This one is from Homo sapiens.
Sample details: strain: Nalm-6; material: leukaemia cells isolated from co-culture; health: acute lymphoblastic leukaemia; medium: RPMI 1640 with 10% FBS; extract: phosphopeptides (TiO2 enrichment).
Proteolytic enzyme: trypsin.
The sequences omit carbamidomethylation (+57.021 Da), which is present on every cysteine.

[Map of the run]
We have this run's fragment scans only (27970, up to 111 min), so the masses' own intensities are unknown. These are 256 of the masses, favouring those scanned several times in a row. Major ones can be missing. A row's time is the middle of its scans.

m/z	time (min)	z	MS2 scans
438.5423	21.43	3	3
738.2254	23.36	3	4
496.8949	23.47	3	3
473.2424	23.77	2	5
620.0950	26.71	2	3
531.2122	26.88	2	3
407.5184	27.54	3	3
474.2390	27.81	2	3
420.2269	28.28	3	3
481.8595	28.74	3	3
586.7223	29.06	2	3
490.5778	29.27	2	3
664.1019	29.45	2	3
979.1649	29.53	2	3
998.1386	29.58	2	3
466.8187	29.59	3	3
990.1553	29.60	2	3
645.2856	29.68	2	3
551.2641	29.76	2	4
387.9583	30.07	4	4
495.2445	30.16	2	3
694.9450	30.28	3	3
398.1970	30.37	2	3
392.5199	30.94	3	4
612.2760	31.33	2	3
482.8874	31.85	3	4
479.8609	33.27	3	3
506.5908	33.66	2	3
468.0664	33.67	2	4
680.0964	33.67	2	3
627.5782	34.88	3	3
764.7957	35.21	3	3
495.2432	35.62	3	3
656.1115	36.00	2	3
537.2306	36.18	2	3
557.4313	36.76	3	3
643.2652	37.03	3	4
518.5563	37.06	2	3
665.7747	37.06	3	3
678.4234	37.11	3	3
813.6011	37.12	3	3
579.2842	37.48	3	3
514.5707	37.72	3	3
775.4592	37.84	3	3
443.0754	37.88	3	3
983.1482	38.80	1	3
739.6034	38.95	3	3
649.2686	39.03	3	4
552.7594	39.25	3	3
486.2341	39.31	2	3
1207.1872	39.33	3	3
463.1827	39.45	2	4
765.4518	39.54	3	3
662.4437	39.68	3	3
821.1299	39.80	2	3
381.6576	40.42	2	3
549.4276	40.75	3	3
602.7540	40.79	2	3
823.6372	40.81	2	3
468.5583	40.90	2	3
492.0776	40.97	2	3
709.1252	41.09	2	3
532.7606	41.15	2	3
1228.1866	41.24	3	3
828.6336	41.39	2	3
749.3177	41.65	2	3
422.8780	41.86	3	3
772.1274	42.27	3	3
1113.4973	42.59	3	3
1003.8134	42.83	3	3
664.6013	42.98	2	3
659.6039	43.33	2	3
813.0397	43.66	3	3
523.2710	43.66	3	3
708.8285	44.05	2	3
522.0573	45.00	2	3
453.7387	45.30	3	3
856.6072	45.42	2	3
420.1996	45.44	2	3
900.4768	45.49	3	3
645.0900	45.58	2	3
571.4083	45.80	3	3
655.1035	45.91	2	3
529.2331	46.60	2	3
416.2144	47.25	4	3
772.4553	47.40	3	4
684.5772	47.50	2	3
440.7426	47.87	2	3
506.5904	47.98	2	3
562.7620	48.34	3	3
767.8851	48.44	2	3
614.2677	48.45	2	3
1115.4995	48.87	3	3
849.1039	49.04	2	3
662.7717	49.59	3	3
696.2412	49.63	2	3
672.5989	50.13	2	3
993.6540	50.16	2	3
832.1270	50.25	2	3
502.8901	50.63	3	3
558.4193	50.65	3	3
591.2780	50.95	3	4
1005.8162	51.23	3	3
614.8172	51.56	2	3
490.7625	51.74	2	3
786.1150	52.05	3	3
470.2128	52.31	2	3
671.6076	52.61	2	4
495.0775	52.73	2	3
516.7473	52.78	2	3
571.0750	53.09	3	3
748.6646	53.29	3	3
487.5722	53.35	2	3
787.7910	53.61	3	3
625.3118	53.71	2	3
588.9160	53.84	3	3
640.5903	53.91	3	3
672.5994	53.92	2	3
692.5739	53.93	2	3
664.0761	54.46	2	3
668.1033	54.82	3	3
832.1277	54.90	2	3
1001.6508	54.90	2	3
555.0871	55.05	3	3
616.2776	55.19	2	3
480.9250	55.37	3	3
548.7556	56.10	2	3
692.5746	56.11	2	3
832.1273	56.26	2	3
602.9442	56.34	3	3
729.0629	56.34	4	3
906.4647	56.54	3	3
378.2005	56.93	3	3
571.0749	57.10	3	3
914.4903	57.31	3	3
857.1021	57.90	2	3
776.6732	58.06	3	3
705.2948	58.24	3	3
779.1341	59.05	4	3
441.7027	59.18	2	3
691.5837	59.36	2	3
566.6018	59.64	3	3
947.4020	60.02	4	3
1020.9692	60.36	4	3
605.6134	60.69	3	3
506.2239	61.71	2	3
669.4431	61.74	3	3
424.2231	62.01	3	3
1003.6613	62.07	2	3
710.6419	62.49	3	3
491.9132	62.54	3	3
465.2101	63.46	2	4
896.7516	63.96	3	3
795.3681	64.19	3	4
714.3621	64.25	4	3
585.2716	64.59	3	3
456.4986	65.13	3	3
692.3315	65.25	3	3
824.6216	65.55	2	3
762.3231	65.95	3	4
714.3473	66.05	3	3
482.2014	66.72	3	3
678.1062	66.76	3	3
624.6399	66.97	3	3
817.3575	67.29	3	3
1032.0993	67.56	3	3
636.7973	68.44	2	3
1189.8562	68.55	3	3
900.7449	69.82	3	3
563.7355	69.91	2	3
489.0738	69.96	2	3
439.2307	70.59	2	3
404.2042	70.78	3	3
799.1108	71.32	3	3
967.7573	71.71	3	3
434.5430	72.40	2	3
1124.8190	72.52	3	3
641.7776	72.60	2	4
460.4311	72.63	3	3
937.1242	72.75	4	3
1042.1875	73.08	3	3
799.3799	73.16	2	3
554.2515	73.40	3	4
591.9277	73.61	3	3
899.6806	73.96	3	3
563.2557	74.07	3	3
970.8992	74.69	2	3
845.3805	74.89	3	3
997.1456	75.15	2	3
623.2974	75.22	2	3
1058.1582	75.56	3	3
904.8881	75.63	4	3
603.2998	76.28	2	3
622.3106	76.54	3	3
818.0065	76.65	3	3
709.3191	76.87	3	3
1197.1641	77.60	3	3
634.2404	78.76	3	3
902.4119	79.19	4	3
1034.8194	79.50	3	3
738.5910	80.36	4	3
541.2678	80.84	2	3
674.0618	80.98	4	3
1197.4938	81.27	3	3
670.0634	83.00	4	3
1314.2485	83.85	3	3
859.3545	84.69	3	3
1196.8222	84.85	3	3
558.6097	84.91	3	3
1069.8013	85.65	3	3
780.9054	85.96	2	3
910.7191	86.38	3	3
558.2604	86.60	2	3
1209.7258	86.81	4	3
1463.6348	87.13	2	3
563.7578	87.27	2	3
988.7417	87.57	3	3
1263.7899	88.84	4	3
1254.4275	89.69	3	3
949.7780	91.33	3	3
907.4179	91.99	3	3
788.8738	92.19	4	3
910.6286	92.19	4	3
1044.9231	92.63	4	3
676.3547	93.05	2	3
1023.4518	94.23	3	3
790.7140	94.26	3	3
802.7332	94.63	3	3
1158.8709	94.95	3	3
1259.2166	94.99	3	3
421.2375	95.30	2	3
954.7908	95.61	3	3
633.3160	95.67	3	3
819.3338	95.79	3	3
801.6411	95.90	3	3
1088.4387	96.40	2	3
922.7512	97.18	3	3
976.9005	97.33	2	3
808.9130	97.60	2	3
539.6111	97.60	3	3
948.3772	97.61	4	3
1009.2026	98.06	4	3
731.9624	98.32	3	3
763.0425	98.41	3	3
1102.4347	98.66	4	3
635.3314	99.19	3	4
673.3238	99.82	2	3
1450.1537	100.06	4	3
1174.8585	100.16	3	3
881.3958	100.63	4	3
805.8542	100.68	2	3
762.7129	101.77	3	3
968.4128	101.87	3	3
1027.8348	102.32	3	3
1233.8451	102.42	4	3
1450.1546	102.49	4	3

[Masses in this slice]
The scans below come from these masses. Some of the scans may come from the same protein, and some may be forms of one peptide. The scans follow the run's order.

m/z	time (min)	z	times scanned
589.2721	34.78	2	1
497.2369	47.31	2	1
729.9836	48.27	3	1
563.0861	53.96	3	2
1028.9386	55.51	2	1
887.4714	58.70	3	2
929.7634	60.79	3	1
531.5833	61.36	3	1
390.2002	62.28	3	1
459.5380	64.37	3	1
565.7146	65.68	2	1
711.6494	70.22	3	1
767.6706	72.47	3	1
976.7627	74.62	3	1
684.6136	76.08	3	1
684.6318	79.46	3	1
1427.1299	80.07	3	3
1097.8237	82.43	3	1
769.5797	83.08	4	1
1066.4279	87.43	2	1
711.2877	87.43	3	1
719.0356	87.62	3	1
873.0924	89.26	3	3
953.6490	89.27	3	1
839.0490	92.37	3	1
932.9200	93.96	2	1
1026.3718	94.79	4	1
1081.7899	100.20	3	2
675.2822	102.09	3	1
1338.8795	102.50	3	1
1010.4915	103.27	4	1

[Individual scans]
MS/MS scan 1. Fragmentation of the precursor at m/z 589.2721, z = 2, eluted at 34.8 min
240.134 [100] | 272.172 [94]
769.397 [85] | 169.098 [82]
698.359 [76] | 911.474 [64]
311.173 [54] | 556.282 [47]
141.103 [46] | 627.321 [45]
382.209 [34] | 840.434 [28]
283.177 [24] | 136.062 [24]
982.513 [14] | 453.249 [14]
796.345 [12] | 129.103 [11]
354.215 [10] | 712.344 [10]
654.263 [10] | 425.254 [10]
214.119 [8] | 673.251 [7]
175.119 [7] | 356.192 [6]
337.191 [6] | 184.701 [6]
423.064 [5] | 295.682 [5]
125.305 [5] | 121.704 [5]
Peak labels: a2 = 141.103, b2 = 169.098, y1 = 175.119, AAA internal = 214.119, b3 = 240.134, y2 = 272.172, a4 = 283.177, b4 = 311.173, a5 = 354.215, b5 = 382.209, a6 = 425.254, b6 = 453.249, y6-H3PO4 = 556.282, y7-H3PO4 = 627.321, y6 = 654.263, y8-H3PO4 = 698.359, y9-H3PO4 = 769.397, y8 = 796.345, y10-H3PO4 = 840.434, y11-H3PO4 = 911.474, y12-H3PO4 = 982.513
Assignment: PAAAAAAGSAS[+79.9663]PR (confidence 90%) / PAAAAAAGS[+79.9663]ASPR (confidence 10%)
From: ATPase WRNIP1 (WRNIP1, Q96S55)

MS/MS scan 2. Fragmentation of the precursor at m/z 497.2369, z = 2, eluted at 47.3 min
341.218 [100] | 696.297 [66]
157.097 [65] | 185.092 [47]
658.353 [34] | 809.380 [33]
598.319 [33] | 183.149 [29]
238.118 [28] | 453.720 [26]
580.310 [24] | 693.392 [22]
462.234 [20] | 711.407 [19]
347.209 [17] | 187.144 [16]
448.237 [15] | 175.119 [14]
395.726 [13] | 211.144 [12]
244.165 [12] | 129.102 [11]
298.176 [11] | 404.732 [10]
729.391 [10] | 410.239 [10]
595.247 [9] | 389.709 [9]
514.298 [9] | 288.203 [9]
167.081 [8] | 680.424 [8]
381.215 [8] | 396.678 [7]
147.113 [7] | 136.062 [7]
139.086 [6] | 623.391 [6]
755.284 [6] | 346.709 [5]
Peak labels: y1-H2O = 129.102, y1 = 147.113, a2 = 157.097, b2-H2O = 167.081, PI-CO internal = 183.149, b2 = 185.092, PI internal = 211.144, y2 = 244.165, b3 = 298.176, y3 = 341.218, b4-H2O = 381.215, y7-NH3^2 = 396.678, y8-H3PO4^2 = 404.732, y4-H3PO4 = 410.239, y8^2 = 453.720, y5 = 595.247, y6-H3PO4 = 598.319, y6 = 696.297, y7-H3PO4 = 711.407, y7 = 809.380
Assignment: SPITSS[+79.9663]PPK (confidence 95%)
From: Protein lin-52 homolog (LIN52, Q52LA3)

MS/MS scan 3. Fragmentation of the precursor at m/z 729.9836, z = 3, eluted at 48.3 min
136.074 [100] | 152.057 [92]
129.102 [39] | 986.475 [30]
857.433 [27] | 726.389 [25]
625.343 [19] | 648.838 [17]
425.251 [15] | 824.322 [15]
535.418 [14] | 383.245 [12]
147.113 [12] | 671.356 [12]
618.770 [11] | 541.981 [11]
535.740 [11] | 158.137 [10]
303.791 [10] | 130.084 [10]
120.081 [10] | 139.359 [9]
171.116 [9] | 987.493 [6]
Peak labels: y1-H2O = 129.102, y1-NH3 = 130.084, Y immonium = 136.074, y1 = 147.113, y3 = 383.245, b4-H3PO4 = 425.251, y5 = 625.343, y6 = 726.389, b7 = 824.322, y7 = 857.433, y8 = 986.475
Assignment: KS[+79.9663]QVN[+0.9840]GEAGSYEMTNQHVK (confidence 90%)
From: CTD small phosphatase-like protein 2 (CTDSPL2, Q05D32)

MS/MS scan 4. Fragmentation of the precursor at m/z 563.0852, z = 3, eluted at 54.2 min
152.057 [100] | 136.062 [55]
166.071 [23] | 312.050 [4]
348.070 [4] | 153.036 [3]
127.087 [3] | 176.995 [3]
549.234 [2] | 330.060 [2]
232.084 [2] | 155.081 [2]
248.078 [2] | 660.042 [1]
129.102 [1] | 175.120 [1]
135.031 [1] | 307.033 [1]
Peak labels: none
Assignment: unknown

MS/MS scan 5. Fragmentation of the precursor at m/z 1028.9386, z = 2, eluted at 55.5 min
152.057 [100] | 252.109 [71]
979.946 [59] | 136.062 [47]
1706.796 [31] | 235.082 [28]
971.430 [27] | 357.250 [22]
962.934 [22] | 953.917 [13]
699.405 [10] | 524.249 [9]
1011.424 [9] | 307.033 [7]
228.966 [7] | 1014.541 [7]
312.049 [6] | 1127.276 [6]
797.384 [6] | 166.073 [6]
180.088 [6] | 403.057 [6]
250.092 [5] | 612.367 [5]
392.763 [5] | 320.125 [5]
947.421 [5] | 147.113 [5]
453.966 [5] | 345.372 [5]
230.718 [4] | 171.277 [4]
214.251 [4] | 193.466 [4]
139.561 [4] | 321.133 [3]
Peak labels: y1 = 147.113, b2-NH3 = 235.082, b2 = 252.109, b3-H2O = 321.133, y3 = 357.250, y4 = 524.249, y6-H3PO4 = 612.367, y7-H3PO4 = 699.405, y7 = 797.384, p-H3PO4^2 = 979.946, y10-H3PO4 = 1014.541
Assignment: NHSDSSTSESEVSSVS[+79.9663]PLK (confidence 85%)
From: Serine/threonine-protein phosphatase 4 regulatory subunit 2 (PPP4R2, Q9NY27)

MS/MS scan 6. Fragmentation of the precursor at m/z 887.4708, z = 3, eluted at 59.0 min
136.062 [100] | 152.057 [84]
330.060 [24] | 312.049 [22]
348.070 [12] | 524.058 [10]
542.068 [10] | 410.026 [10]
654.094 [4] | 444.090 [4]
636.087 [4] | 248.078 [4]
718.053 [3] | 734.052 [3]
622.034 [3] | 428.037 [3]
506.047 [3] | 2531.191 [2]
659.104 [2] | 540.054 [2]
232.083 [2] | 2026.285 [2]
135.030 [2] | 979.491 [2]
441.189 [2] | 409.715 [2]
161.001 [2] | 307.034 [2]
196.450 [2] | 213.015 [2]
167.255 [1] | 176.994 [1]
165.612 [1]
Peak labels: none
Assignment: unidentified

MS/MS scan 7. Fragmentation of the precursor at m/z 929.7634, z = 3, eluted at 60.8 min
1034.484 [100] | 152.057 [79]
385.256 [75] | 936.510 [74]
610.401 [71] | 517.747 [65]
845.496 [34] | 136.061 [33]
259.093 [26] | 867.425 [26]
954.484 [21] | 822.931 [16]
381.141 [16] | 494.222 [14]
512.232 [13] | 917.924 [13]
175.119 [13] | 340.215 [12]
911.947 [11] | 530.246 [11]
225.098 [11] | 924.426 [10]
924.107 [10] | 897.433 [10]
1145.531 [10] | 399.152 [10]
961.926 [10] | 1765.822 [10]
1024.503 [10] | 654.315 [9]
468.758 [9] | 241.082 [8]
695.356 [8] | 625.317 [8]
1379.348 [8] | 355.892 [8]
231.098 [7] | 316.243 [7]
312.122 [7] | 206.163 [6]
Peak labels: y1 = 175.119, SH internal = 225.098, a2 = 231.098, b2-H2O = 241.082, b2 = 259.093, b3-H2O = 312.122, y6-H3PO4^2 = 340.215, y3 = 385.256, b4-H2O = 399.152, y8-H3PO4^2 = 468.758, b5-H2O = 512.232, y8^2 = 517.747, b5 = 530.246, y5 = 610.401, b6-H2O = 625.317, b8 = 867.425, y17-H3PO4^2 = 911.947, y8-H3PO4 = 936.510, y8 = 1034.484
Assignment: EEASLLSHSPGTSNQSQPCS[+79.9663]PKPIR (confidence 90%)
From: mRNA (2'-O-methyladenosine-N(6)-)-methyltransferase (PCIF1, Q9H4Z3)

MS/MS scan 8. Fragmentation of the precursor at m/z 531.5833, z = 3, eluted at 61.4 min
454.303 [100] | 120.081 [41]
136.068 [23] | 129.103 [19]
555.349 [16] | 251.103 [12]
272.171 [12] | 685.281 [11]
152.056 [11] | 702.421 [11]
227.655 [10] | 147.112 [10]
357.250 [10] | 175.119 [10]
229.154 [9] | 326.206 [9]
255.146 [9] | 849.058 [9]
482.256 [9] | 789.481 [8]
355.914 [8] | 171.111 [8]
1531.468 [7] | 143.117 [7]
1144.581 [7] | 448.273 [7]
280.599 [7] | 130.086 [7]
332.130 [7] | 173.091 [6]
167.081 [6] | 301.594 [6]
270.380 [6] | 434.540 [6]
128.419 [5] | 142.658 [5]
Peak labels: F immonium = 120.081, y1-H2O = 129.103, y1-NH3 = 130.086, y1 = 147.112, y4^2 = 227.655, y3 = 357.250, y4 = 454.303, y5 = 555.349, y6 = 702.421
Assignment: KHS[+79.9663]EEAEFTPPLK (confidence 90%)
From: DNA-directed RNA polymerase I subunit RPA43 (POLR1F, Q3B726)

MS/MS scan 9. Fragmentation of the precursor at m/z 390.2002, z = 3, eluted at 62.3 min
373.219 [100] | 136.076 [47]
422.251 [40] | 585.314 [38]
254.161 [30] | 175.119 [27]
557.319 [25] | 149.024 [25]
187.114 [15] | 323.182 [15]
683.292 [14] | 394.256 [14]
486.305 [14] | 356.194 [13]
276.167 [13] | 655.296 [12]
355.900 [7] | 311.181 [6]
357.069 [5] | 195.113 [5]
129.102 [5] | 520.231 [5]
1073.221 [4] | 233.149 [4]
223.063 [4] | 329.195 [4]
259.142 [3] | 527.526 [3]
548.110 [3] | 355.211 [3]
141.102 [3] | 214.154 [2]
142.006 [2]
Peak labels: Y immonium = 136.076, y1 = 175.119, y3^2 = 187.114, b2 = 254.161, y2-NH3 = 259.142, y2 = 276.167, b3-H3PO4 = 323.182, y3-H2O = 355.211, y3-NH3 = 356.194, y3 = 373.219, b4-H3PO4 = 422.251, y4 = 486.305, b4 = 520.231, b5-H3PO4 = 585.314, a5 = 655.296, b5 = 683.292
Assignment: RPS[+79.9663]VYLPTR (confidence 99%)
From: DET1- and DDB1-associated protein 1 (DDA1, Q9BW61)

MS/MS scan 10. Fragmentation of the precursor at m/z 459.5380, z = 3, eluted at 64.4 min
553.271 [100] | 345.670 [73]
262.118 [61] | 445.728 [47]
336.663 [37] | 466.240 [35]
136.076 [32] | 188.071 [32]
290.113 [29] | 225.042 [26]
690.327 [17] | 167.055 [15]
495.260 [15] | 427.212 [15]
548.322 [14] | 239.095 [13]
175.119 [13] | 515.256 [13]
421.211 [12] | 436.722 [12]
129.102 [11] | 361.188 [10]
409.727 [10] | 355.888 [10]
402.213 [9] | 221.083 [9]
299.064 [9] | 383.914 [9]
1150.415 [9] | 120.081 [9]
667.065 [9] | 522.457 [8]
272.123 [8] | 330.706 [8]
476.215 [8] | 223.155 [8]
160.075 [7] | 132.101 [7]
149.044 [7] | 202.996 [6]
Peak labels: F immonium = 120.081, Y immonium = 136.076, y1 = 175.119, b3-H3PO4 = 290.113, y6-H2O^2 = 336.663, y6^2 = 345.670, y7^2 = 402.213, y8-H2O^2 = 436.722, y8^2 = 445.728, y4 = 466.240, b5-H3PO4 = 476.215, y9^2 = 495.260, y5 = 553.271, y6 = 690.327
Assignment: GS[+79.9663]YVSIHSSGFR (confidence 98%)
From: Spliceosome RNA helicase DDX39B (DDX39B, Q13838) (or a close relative)

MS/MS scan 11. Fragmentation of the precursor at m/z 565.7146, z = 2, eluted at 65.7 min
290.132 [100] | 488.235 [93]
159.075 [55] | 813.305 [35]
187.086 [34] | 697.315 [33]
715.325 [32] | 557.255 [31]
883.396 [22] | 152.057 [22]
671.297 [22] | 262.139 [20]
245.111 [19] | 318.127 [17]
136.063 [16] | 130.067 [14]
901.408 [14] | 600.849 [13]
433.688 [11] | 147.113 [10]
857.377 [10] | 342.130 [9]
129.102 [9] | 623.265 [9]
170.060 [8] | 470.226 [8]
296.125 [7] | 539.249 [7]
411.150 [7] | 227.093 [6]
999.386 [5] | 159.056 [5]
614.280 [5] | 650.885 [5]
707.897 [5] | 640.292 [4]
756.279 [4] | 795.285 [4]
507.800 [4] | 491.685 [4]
Peak labels: y1-H2O = 129.102, y1 = 147.113, GT internal = 159.075, y2-NH3 = 245.111, y2 = 262.139, a2 = 290.132, b2 = 318.127, PED internal = 342.130, y4-H2O = 470.226, y4 = 488.235, y8-NH3^2 = 491.685, y5-H3PO4 = 557.255, y7-H3PO4 = 715.325, y6 = 756.279, y7-H2O = 795.285, y7 = 813.305, y8-H3PO4 = 901.408, y8 = 999.386
Assignment: MWGTS[+79.9663]PEDK (confidence 98%)
From: mRNA (2'-O-methyladenosine-N(6)-)-methyltransferase (PCIF1, Q9H4Z3)

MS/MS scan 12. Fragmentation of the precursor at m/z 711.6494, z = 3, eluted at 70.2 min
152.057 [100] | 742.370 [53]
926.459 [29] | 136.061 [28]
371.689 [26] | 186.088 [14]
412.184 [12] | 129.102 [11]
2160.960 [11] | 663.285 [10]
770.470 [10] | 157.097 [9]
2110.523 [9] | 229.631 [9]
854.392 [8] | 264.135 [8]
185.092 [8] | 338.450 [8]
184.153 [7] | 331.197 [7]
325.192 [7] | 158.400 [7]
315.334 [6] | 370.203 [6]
Peak labels: y1-H2O = 129.102, y3-H2O^2 = 157.097, b2 = 186.088, y3 = 331.197, b4 = 370.203, y8^2 = 371.689, PGAGE internal = 412.184, y8 = 742.370, y10 = 926.459
Assignment: ANLACS[+79.9663]PLGGGEPSPGAGEPSK (confidence 60%)
From: Proline-rich protein 12 (PRR12, Q9ULL5), if the peptide is right

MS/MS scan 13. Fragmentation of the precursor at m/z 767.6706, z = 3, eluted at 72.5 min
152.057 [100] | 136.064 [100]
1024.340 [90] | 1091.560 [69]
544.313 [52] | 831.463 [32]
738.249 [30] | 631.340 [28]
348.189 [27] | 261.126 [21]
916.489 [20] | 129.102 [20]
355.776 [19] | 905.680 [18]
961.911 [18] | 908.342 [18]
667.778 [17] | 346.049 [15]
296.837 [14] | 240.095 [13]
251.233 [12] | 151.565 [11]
Peak labels: y1-H2O = 129.102, PY internal = 261.126, y3 = 348.189, y5 = 544.313, y6 = 631.340, b6 = 738.249, y8 = 831.463, b9 = 1024.340
Assignment: RSS[+79.9663]PDDGNDVSPYSLSPVSNK (confidence 75%) / RS[+79.9663]SPDDGNDVSPYSLSPVSNK (confidence 15%)
From: Fizzy-related protein homolog (FZR1, Q9UM11)

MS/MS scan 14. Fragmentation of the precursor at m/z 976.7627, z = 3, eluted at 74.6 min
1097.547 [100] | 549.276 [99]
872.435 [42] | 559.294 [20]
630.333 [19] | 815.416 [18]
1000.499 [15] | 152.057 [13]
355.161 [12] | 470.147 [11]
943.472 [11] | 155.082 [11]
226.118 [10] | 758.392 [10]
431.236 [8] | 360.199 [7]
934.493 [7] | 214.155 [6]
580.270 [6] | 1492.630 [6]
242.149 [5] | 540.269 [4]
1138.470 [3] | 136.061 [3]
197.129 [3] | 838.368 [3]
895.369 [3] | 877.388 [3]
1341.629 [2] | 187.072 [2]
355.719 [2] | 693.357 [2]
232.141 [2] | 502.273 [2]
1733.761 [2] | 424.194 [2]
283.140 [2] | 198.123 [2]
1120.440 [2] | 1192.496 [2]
Peak labels: PG internal = 155.082, EG internal = 187.072, a2 = 214.155, PGA internal = 226.118, y2 = 232.141, b2 = 242.149, PGAG internal = 283.140, PGAE internal = 355.161, y4 = 360.199, y5 = 431.236, y6 = 502.273, y15^2 = 549.276, y7 = 559.294, y8 = 630.333, y10 = 758.392, y11 = 815.416, y12 = 872.435, b10 = 934.493, y13 = 943.472, y14 = 1000.499, y15 = 1097.547, b19-H3PO4 = 1733.761
Assignment: QLPGAEGPAIS[+79.9663]DGEEGGGEPGAGGGAAGAAGAGR (confidence 90%)
From: La-related protein 1 (LARP1, Q6PKG0)

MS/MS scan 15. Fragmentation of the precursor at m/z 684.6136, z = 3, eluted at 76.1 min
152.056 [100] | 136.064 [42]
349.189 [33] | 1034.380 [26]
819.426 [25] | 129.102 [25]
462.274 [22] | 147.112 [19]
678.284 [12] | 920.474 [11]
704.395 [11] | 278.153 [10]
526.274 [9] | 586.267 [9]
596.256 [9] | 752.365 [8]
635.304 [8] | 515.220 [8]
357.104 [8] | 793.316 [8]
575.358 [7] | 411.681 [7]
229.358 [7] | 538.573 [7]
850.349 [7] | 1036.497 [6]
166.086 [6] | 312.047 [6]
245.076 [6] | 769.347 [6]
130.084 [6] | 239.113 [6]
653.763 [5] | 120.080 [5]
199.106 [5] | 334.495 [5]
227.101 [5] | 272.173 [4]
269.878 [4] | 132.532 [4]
Peak labels: y1-H2O = 129.102, y1-NH3 = 130.084, y1 = 147.112, y2 = 278.153, y3 = 349.189, y4 = 462.274, b4 = 515.220, y5 = 575.358, b5 = 678.284, y6 = 704.395, b6 = 793.316, y7 = 819.426, y8 = 920.474, b9-H3PO4 = 1034.380
Assignment: NDREYDS[+79.9663]GDTDEIIAMK (confidence 99%)
From: Nucleolar protein 8 (NOL8, Q76FK4)

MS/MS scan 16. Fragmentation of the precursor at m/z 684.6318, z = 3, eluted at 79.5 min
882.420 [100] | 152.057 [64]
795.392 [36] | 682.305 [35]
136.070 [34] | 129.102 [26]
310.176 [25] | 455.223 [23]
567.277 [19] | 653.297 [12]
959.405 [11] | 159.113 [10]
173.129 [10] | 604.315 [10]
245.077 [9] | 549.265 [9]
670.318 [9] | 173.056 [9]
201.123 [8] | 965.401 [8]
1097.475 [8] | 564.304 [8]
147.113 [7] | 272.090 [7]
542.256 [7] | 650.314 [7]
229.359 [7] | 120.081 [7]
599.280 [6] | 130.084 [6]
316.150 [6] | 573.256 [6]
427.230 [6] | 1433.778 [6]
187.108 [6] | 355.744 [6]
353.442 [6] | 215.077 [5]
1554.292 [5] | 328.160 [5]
Peak labels: y1-H2O = 129.102, y1-NH3 = 130.084, y1 = 147.113, IS-CO internal = 173.129, IS internal = 201.123, DE internal = 245.077, y2 = 310.176, SDI internal = 316.150, b5-H3PO4 = 455.223, b6-H3PO4 = 542.256, y4-H2O = 549.265, y4 = 567.277, y10^2 = 599.280, b8-H3PO4 = 670.318, y5 = 682.305, y6 = 795.392, y7 = 882.420, b11-H3PO4 = 959.405
Assignment: TGS[+79.9663]NISGASSDISLDEQYK (confidence 40%) / T[+79.9663]GSNISGASSDISLDEQYK (confidence 25%) / TGSNISGASS[+79.9663]DISLDEQYK (confidence 20%) / TGSNIS[+79.9663]GASSDISLDEQYK (confidence 5%)
From: Oxysterol-binding protein 1 (OSBP, P22059)

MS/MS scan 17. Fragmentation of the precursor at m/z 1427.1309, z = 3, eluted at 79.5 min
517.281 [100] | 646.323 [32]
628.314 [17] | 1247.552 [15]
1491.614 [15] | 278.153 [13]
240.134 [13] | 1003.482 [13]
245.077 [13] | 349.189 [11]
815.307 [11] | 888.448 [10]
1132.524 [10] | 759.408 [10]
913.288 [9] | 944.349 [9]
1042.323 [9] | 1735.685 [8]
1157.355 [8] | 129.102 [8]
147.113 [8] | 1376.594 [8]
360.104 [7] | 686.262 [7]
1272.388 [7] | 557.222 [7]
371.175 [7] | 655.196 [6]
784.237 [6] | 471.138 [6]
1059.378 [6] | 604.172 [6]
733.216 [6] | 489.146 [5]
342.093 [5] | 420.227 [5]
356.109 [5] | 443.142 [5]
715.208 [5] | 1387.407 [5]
Peak labels: y1-H2O = 129.102, y1 = 147.113, b2-H2O = 240.134, ED internal = 245.077, y2 = 278.153, EDD-H2O internal = 342.093, y3 = 349.189, EDD internal = 360.104, PAAM internal = 371.175, y4 = 420.227, EEDD internal = 489.146, y5 = 517.281, b5-H3PO4 = 557.222, y6-H2O = 628.314, y6 = 646.323, b5 = 655.196, b6-H3PO4 = 686.262, y7 = 759.408, b6 = 784.237, b7-H3PO4 = 815.307, y8 = 888.448, b7 = 913.288, b8-H3PO4 = 944.349, y9 = 1003.482, b8 = 1042.323, b9-H3PO4 = 1059.378, y10 = 1132.524, b9 = 1157.355, y11 = 1247.552, b10 = 1272.388, y12 = 1376.594, b11 = 1387.407, y13 = 1491.614, y15 = 1735.685
Assignment: KEDS[+79.9663]DEEEDDDS[+79.9663]EEDEEDDEDEDEDEDEIEPAAMK (confidence 99%)
From: Nucleolin (NCL, P19338)

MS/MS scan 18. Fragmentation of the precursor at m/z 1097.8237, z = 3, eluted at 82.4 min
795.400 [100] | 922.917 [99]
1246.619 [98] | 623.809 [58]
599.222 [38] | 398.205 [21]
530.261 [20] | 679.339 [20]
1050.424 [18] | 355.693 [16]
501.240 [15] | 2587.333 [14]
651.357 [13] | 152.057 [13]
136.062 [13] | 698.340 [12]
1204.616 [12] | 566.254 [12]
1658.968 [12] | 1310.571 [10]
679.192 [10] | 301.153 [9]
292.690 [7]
Peak labels: y5^2 = 301.153, y7^2 = 398.205, y4 = 530.261, y11^2 = 623.809, y6 = 698.340, y7 = 795.400, y17-H3PO4^2 = 922.917, y11 = 1246.619
Assignment: VAESAAAAPQGGPELPPS[+79.9663]PAS[+79.9663]PPEQPPAPEER (confidence 60%)
From: PWWP domain-containing protein 2A (PWWP2A, Q96N64), if the peptide is right

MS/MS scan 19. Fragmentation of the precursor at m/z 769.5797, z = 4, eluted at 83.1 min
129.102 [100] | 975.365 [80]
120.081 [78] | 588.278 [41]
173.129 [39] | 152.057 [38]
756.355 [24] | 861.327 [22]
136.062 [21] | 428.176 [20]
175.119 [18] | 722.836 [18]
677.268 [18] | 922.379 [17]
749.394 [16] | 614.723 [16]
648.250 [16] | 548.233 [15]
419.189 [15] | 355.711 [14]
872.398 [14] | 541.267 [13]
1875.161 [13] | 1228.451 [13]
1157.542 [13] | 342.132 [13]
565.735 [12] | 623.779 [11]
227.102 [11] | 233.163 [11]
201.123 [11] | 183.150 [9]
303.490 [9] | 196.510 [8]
Peak labels: F immonium = 120.081, a2 = 173.129, y1 = 175.119, b2 = 201.123, y3 = 419.189, y4 = 548.233, y5 = 677.268, y7-H3PO4 = 861.327, y16^2 = 975.365
Assignment: TVKPVENKDDDDSIADFLNS[+79.9663]DEEEDR (confidence 80%) / TVKPVENKDDDDS[+79.9663]IADFLNSDEEEDR (confidence 10%)
From: Zinc finger HIT domain-containing protein 3 (ZNHIT3, Q15649)

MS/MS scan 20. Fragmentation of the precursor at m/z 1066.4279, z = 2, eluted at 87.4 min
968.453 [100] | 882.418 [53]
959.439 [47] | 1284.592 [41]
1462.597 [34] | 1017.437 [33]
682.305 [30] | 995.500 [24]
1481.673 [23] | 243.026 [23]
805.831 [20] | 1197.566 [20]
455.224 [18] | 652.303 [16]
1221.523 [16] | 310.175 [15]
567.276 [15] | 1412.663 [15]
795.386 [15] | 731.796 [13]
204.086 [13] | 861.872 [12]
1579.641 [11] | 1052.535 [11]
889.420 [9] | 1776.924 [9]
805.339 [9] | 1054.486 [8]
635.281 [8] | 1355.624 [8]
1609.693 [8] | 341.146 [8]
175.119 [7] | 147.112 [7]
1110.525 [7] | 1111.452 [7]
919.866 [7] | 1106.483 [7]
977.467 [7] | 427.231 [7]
Peak labels: y1 = 147.112, y2 = 310.175, b5-H3PO4 = 455.224, y4 = 567.276, y5 = 682.305, y6 = 795.386, y7 = 882.418, y8 = 995.500, p-H3PO4^2 = 1017.437, y9 = 1110.525, y10 = 1197.566, y11 = 1284.592, y12 = 1355.624, y13 = 1412.663, y14-H3PO4 = 1481.673, y14 = 1579.641
Assignment: TGS[+79.9663]NIS[+79.9663]GASSDISLDEQYK (confidence 65%) / T[+79.9663]GSNIS[+79.9663]GASSDISLDEQYK (confidence 30%)
From: Oxysterol-binding protein 1 (OSBP, P22059)

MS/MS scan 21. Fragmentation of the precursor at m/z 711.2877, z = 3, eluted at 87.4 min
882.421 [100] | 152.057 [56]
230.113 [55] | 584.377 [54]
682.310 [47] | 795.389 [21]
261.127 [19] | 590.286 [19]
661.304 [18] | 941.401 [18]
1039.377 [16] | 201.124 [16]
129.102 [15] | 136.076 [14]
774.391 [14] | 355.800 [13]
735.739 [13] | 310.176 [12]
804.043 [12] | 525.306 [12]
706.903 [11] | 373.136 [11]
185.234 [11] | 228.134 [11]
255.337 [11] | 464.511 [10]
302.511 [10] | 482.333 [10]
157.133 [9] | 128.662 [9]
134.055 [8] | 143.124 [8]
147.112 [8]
Peak labels: y1-H2O = 129.102, Y immonium = 136.076, y1 = 147.112, y2 = 310.176, DEQ internal = 373.136, y10-H3PO4^2 = 590.286, y5 = 682.310, y6 = 795.389, y7 = 882.421, b11-H3PO4 = 1039.377
Assignment: TGSNIS[+79.9663]GASS[+79.9663]DISLDEQYK (confidence 15%) / TGS[+79.9663]NISGASS[+79.9663]DISLDEQYK (confidence 15%) / TGSNIS[+79.9663]GAS[+79.9663]SDISLDEQYK (confidence 10%) / TGS[+79.9663]NISGAS[+79.9663]SDISLDEQYK (confidence 10%)
From: Oxysterol-binding protein 1 (OSBP, P22059), if the peptide is right

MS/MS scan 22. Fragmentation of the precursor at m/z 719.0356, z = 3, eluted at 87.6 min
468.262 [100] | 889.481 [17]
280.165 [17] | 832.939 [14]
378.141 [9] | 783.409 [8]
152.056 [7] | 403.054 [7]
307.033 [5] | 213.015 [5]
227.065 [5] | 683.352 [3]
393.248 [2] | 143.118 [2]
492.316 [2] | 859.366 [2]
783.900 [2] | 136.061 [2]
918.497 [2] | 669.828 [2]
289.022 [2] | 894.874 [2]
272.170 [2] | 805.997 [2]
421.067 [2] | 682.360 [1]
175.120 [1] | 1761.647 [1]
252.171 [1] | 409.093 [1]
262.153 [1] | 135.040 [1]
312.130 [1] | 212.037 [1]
Peak labels: y1 = 175.120, y2 = 272.170, b3-H3PO4 = 280.165, b3 = 378.141, b4-H3PO4 = 393.248, y8^2 = 468.262, b5-H3PO4 = 492.316, y6 = 682.360, y12^2 = 683.352, y14^2 = 783.409, y15^2 = 832.939, b8 = 889.481, y8-NH3 = 918.497
Assignment: S[+79.9663]PLLVTVVESDPRPQGQPR (confidence 99%)
From: Protein TASOR 2 (TASOR2, Q5VWN6)

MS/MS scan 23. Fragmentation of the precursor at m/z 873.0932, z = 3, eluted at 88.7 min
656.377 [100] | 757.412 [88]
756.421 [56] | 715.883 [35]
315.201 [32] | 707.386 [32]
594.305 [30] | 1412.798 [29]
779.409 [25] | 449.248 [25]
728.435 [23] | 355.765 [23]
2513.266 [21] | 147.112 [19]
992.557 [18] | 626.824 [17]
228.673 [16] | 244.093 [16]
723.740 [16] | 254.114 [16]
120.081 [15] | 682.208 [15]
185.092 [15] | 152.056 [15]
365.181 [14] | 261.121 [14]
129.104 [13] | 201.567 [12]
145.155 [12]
Peak labels: F immonium = 120.081, y1-H2O = 129.104, y1 = 147.112, b2 = 185.092, b3-H3PO4 = 254.114, y3 = 315.201, LPTH internal = 449.248, y10^2 = 594.305, y6 = 656.377, y9-H3PO4 = 992.557
Assignment: SPS[+79.9663]PPLPTHIPPEPPRT[+79.9663]PPFPAK (confidence 45%) / SPS[+79.9663]PPLPT[+79.9663]HIPPEPPRTPPFPAK (confidence 30%)
From: Phosphatase and actin regulator 4 (PHACTR4, Q8IZ21), if the peptide is right

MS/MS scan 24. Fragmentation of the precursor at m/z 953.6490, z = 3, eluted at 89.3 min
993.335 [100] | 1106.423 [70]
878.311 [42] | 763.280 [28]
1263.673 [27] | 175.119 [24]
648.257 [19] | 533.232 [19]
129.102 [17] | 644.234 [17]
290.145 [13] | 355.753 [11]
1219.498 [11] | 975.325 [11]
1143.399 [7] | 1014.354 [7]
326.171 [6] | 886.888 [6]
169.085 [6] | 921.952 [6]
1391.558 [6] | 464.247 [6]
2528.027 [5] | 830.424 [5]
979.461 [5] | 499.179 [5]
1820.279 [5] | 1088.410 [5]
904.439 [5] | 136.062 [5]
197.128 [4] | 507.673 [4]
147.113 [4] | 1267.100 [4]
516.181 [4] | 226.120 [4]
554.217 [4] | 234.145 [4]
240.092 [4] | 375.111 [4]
Peak labels: y1 = 175.119, y2 = 290.145, b5-H3PO4 = 516.181, y4 = 533.232, b7-H3PO4 = 644.234, y5 = 648.257, y6 = 763.280, y7 = 878.311, y8-H2O = 975.325, y8 = 993.335, y9-H2O = 1088.410, y9 = 1106.423, y21-NH3^2 = 1143.399, y10 = 1219.498, y12 = 1391.558
Assignment: MES[+79.9663]EGGADDS[+79.9663]AEEGDLLDDDDNEDR (confidence 99%)
From: Heterogeneous nuclear ribonucleoproteins C1/C2 (HNRNPC, P07910)

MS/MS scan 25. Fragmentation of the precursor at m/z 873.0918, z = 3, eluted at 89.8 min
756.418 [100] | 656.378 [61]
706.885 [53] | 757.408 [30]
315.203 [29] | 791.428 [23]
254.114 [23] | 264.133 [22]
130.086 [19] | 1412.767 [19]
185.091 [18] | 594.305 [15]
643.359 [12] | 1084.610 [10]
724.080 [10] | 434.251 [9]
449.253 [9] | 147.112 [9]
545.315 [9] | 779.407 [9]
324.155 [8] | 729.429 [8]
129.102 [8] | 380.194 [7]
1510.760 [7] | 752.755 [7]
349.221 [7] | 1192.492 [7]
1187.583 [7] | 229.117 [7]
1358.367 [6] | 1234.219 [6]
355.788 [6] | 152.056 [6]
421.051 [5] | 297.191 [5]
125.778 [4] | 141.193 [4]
Peak labels: y1-H2O = 129.102, y1-NH3 = 130.086, y1 = 147.112, b2 = 185.091, b3-H3PO4 = 254.114, y3-H2O = 297.191, y3 = 315.203, PPE internal = 324.155, LPTH internal = 449.253, y10-H3PO4^2 = 545.315, y10^2 = 594.305, PPLPTH internal = 643.359, y6 = 656.378, y13-H3PO4^2 = 706.885, y20-H3PO4^2 = 1084.610, y10 = 1187.583, y13-H3PO4 = 1412.767, y13 = 1510.760
Assignment: SPS[+79.9663]PPLPTHIPPEPPRT[+79.9663]PPFPAK (confidence 85%)
From: Phosphatase and actin regulator 4 (PHACTR4, Q8IZ21)

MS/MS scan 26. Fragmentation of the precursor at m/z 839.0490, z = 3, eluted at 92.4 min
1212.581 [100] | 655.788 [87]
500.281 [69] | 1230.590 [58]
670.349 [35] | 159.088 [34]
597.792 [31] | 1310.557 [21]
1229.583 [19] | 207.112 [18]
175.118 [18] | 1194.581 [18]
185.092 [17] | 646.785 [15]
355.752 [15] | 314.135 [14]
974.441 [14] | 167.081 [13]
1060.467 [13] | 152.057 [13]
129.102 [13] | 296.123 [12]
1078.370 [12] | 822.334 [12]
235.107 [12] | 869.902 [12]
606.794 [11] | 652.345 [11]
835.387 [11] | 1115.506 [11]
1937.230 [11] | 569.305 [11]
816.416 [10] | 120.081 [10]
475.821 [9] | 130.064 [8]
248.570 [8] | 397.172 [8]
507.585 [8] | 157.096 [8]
Peak labels: F immonium = 120.081, GV-CO internal = 129.102, GV internal = 157.096, SP-H2O internal = 167.081, y1 = 175.118, SP internal = 185.092, a2 = 207.112, b2 = 235.107, PSE-H2O internal = 296.123, PSE internal = 314.135, y4 = 500.281, y5-H3PO4 = 569.305, y11-H3PO4^2 = 606.794, y11^2 = 655.788, y6-H3PO4 = 670.349, y11-H3PO4 = 1212.581, y11 = 1310.557
Assignment: SFNSDSPSIIGVPSETQTS[+79.9663]PVER via the M+1 peak (confidence 90%)
From: Uncharacterized protein KIAA1958 (KIAA1958, Q8N8K9)

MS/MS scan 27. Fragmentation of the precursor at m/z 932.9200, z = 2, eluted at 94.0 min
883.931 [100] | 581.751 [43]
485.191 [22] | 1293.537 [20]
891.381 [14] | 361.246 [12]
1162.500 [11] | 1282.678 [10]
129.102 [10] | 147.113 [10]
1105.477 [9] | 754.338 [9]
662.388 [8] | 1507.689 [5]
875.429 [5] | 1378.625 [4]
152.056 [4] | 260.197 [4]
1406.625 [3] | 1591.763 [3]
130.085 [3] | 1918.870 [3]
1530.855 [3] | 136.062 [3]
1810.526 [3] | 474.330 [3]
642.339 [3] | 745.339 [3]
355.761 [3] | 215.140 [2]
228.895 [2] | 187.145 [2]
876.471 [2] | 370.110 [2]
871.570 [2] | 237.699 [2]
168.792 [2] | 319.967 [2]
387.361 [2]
Peak labels: y1-H2O = 129.102, y1-NH3 = 130.085, y1 = 147.113, IT-CO internal = 187.145, IT internal = 215.140, y2 = 260.197, y3 = 361.246, y4 = 474.330, b4-H3PO4 = 485.191, b11-H3PO4^2 = 581.751, y6 = 662.388, b14-H3PO4^2 = 754.338, y8 = 876.471, p-H3PO4^2 = 883.931, b8-H3PO4 = 891.381, b10-H3PO4 = 1105.477, b11-H3PO4 = 1162.500, y12 = 1282.678, b12-H3PO4 = 1293.537, b13-H3PO4 = 1406.625, b14-H3PO4 = 1507.689
Assignment: [+42.0106]-S[+79.9663]CGRPPPDVDGMITLK (confidence 99%)
From: Serine/arginine-rich splicing factor 8 (SRSF8, Q9BRL6)

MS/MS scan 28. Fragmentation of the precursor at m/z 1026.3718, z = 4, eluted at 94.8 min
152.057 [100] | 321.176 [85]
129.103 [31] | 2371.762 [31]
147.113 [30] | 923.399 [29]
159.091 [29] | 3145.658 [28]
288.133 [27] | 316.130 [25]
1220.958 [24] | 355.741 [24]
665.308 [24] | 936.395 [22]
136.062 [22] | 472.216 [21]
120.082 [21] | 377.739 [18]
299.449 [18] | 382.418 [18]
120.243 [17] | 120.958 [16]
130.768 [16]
Peak labels: F immonium = 120.082, y1-H2O = 129.103, y1 = 147.113, W immonium = 159.091, a2 = 288.133, b2 = 316.130, y3 = 321.176, y6 = 665.308, y8 = 923.399
Assignment: WELFDQHEES[+79.9663]EEEENQNQEEES[+79.9663]EDEEDTQSSK (confidence 60%)
From: U2 snRNP-associated SURP motif-containing protein (U2SURP, O15042), if the peptide is right

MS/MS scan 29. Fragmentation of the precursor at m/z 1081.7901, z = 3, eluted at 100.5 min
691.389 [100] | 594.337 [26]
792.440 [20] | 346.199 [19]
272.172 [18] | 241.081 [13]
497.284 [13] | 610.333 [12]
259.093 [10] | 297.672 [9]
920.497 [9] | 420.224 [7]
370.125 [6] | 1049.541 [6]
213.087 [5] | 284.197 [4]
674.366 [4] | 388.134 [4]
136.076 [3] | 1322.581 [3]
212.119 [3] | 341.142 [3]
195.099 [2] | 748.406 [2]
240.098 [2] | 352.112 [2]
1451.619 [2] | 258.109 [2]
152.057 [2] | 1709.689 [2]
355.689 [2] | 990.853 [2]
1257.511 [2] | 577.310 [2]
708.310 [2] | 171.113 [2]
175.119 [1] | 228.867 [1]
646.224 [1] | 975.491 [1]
Peak labels: Y immonium = 136.076, b2 = 171.113, y1 = 175.119, EQ-H2O internal = 240.098, EE-H2O internal = 241.081, EQ internal = 258.109, EE internal = 259.093, y2 = 272.172, b3 = 284.197, y5^2 = 297.672, y6^2 = 346.199, EEE-H2O internal = 370.125, EEE internal = 388.134, PPPQ internal = 420.224, y4 = 497.284, y5-NH3 = 577.310, y5 = 594.337, y6-NH3 = 674.366, y6 = 691.389, y7 = 792.440, y8 = 920.497, y9 = 1049.541, b12 = 1257.511
Assignment: IGLLGEYGGDS[+79.9663]DYEEEEEEEQTPPPQPR (confidence 95%)
From: RNA-binding protein 6 (RBM6, P78332)

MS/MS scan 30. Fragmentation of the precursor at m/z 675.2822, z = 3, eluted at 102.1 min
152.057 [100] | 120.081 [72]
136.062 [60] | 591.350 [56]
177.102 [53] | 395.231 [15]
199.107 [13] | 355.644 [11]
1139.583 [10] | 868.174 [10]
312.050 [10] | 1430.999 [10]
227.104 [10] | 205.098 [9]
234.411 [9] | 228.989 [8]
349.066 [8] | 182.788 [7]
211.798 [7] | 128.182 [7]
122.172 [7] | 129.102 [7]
Peak labels: F immonium = 120.081, y1-H2O = 129.102, a2 = 177.102, PE-CO internal = 199.107, b2 = 205.098, PE internal = 227.104, y3 = 395.231, y5 = 591.350
Assignment: GFDNPEENSS[+79.9663]EFPVTFK (confidence 35%) / GFDNPEENS[+79.9663]SEFPVTFK (confidence 25%)
From: MAX gene-associated protein (MGA, Q8IWI9), if the peptide is right

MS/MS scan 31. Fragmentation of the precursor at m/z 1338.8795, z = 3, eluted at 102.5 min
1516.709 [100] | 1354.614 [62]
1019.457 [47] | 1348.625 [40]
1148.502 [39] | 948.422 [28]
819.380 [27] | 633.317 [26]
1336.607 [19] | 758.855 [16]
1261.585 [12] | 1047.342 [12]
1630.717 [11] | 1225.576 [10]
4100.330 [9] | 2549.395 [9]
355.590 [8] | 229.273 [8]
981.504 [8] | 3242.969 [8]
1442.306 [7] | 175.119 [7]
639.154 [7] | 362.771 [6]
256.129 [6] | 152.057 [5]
Peak labels: y1 = 175.119, PAS internal = 256.129, y5 = 633.317, y14^2 = 758.855, y7 = 819.380, y8 = 948.422, y9 = 1019.457, y10 = 1148.502, b11 = 1225.576, y11 = 1261.585, b12-H2O = 1336.607, y12 = 1348.625, b12 = 1354.614, y14 = 1516.709
Assignment: EAPERPSLEDTEPSDS[+79.9663]GDEMMDPASLEAEADQGLCR (confidence 50%) / EAPERPSLEDTEPS[+79.9663]DSGDEMMDPASLEAEADQGLCR (confidence 35%)
From: Non-structural maintenance of chromosomes element 4 homolog A (NSMCE4A, Q9NXX6)

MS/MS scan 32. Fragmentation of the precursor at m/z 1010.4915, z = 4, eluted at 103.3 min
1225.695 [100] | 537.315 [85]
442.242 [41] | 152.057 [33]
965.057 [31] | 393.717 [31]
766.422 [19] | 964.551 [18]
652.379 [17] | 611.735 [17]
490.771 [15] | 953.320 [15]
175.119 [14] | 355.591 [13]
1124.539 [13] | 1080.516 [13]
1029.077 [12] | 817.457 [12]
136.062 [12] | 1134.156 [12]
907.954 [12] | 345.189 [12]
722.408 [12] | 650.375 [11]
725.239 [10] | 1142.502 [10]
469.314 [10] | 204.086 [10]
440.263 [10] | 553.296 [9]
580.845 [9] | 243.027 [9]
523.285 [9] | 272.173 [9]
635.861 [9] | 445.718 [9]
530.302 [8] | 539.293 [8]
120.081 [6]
Peak labels: y1 = 175.119, b7^2 = 345.189, b8^2 = 393.717, y4 = 440.263, b9^2 = 442.242, b10^2 = 490.771, y5 = 537.315, b11^2 = 539.293, b13^2 = 652.379, b15-H2O^2 = 722.408, y8 = 766.422, b18^2 = 907.954
Assignment: GSPPRPPPPPPLLGTVSS[+79.9663]PSSS[+79.9663]PTHLWTGEVSAAPPPAR (confidence 15%) / GSPPRPPPPPPLLGTVSS[+79.9663]PSSSPTHLWT[+79.9663]GEVSAAPPPAR (confidence 5%) / GSPPRPPPPPPLLGTVSSPSSS[+79.9663]PTHLWT[+79.9663]GEVSAAPPPAR (confidence 5%) / GSPPRPPPPPPLLGT[+79.9663]VSSPSSS[+79.9663]PTHLWTGEVSAAPPPAR (confidence 5%)
From: Protein FAM117B (FAM117B, Q6P1L5), if the peptide is right

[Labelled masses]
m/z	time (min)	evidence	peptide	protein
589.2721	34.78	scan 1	PAAAAAAGSAS[+79.9663]PR (site uncertain)	WRNIP1
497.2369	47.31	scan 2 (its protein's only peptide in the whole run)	SPITSS[+79.9663]PPK	LIN52 (rests on one peptide)
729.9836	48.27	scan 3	KS[+79.9663]QVN[+0.9840]GEAGSYEMTNQHVK	CTDSPL2
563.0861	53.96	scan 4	unknown	-
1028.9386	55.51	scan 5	NHSDSSTSESEVSSVS[+79.9663]PLK	PPP4R2
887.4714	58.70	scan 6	unknown	-
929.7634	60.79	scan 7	EEASLLSHSPGTSNQSQPCS[+79.9663]PKPIR	PCIF1
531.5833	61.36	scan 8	KHS[+79.9663]EEAEFTPPLK	POLR1F
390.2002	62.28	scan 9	RPS[+79.9663]VYLPTR	DDA1
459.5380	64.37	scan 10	GS[+79.9663]YVSIHSSGFR	DDX39B (or a close relative)
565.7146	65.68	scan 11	MWGTS[+79.9663]PEDK	PCIF1
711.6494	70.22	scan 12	ANLACS[+79.9663]PLGGGEPSPGAGEPSK (uncertain)	PRR12, if the peptide is right
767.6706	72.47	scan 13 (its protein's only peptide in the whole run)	RSS[+79.9663]PDDGNDVSPYSLSPVSNK (site uncertain)	FZR1 (rests on one peptide)
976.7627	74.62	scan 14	QLPGAEGPAIS[+79.9663]DGEEGGGEPGAGGGAAGAAGAGR	LARP1
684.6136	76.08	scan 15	NDREYDS[+79.9663]GDTDEIIAMK	NOL8
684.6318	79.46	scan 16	TGS[+79.9663]NISGASSDISLDEQYK (site uncertain)	OSBP
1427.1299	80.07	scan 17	KEDS[+79.9663]DEEEDDDS[+79.9663]EEDEEDDEDEDEDEDEIEPAAMK	NCL
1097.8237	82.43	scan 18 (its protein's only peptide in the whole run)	VAESAAAAPQGGPELPPS[+79.9663]PAS[+79.9663]PPEQPPAPEER (uncertain)	PWWP2A, if the peptide is right (rests on one peptide)
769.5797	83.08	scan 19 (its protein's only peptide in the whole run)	TVKPVENKDDDDSIADFLNS[+79.9663]DEEEDR (site uncertain)	ZNHIT3 (rests on one peptide)
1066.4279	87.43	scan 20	TGS[+79.9663]NIS[+79.9663]GASSDISLDEQYK (site uncertain)	OSBP
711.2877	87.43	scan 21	TGSNIS[+79.9663]GASS[+79.9663]DISLDEQYK (only a guess)	OSBP, if the peptide is right
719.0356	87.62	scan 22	S[+79.9663]PLLVTVVESDPRPQGQPR	TASOR2
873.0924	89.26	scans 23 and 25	SPS[+79.9663]PPLPTHIPPEPPRT[+79.9663]PPFPAK	PHACTR4
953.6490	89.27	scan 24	MES[+79.9663]EGGADDS[+79.9663]AEEGDLLDDDDNEDR	HNRNPC
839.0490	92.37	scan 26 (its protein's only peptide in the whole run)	SFNSDSPSIIGVPSETQTS[+79.9663]PVER via the M+1 peak	KIAA1958 (rests on one peptide)
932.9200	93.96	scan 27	[+42.0106]-S[+79.9663]CGRPPPDVDGMITLK	SRSF8
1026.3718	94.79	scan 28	WELFDQHEES[+79.9663]EEEENQNQEEES[+79.9663]EDEEDTQSSK (uncertain)	U2SURP, if the peptide is right
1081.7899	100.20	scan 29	IGLLGEYGGDS[+79.9663]DYEEEEEEEQTPPPQPR	RBM6
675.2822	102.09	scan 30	GFDNPEENSS[+79.9663]EFPVTFK (only a guess)	MGA, if the peptide is right
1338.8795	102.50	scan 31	EAPERPSLEDTEPSDS[+79.9663]GDEMMDPASLEAEADQGLCR (site uncertain)	NSMCE4A
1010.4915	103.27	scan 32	GSPPRPPPPPPLLGTVSS[+79.9663]PSSS[+79.9663]PTHLWTGEVSAAPPPAR (only a guess)	FAM117B, if the peptide is right

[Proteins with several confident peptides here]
- Scans 7 and 11: 2 peptides of mRNA (2'-O-methyladenosine-N(6)-)-methyltransferase (PCIF1, Q9H4Z3). These scans cover residues 11-35 and 155-163 of its 704 residues.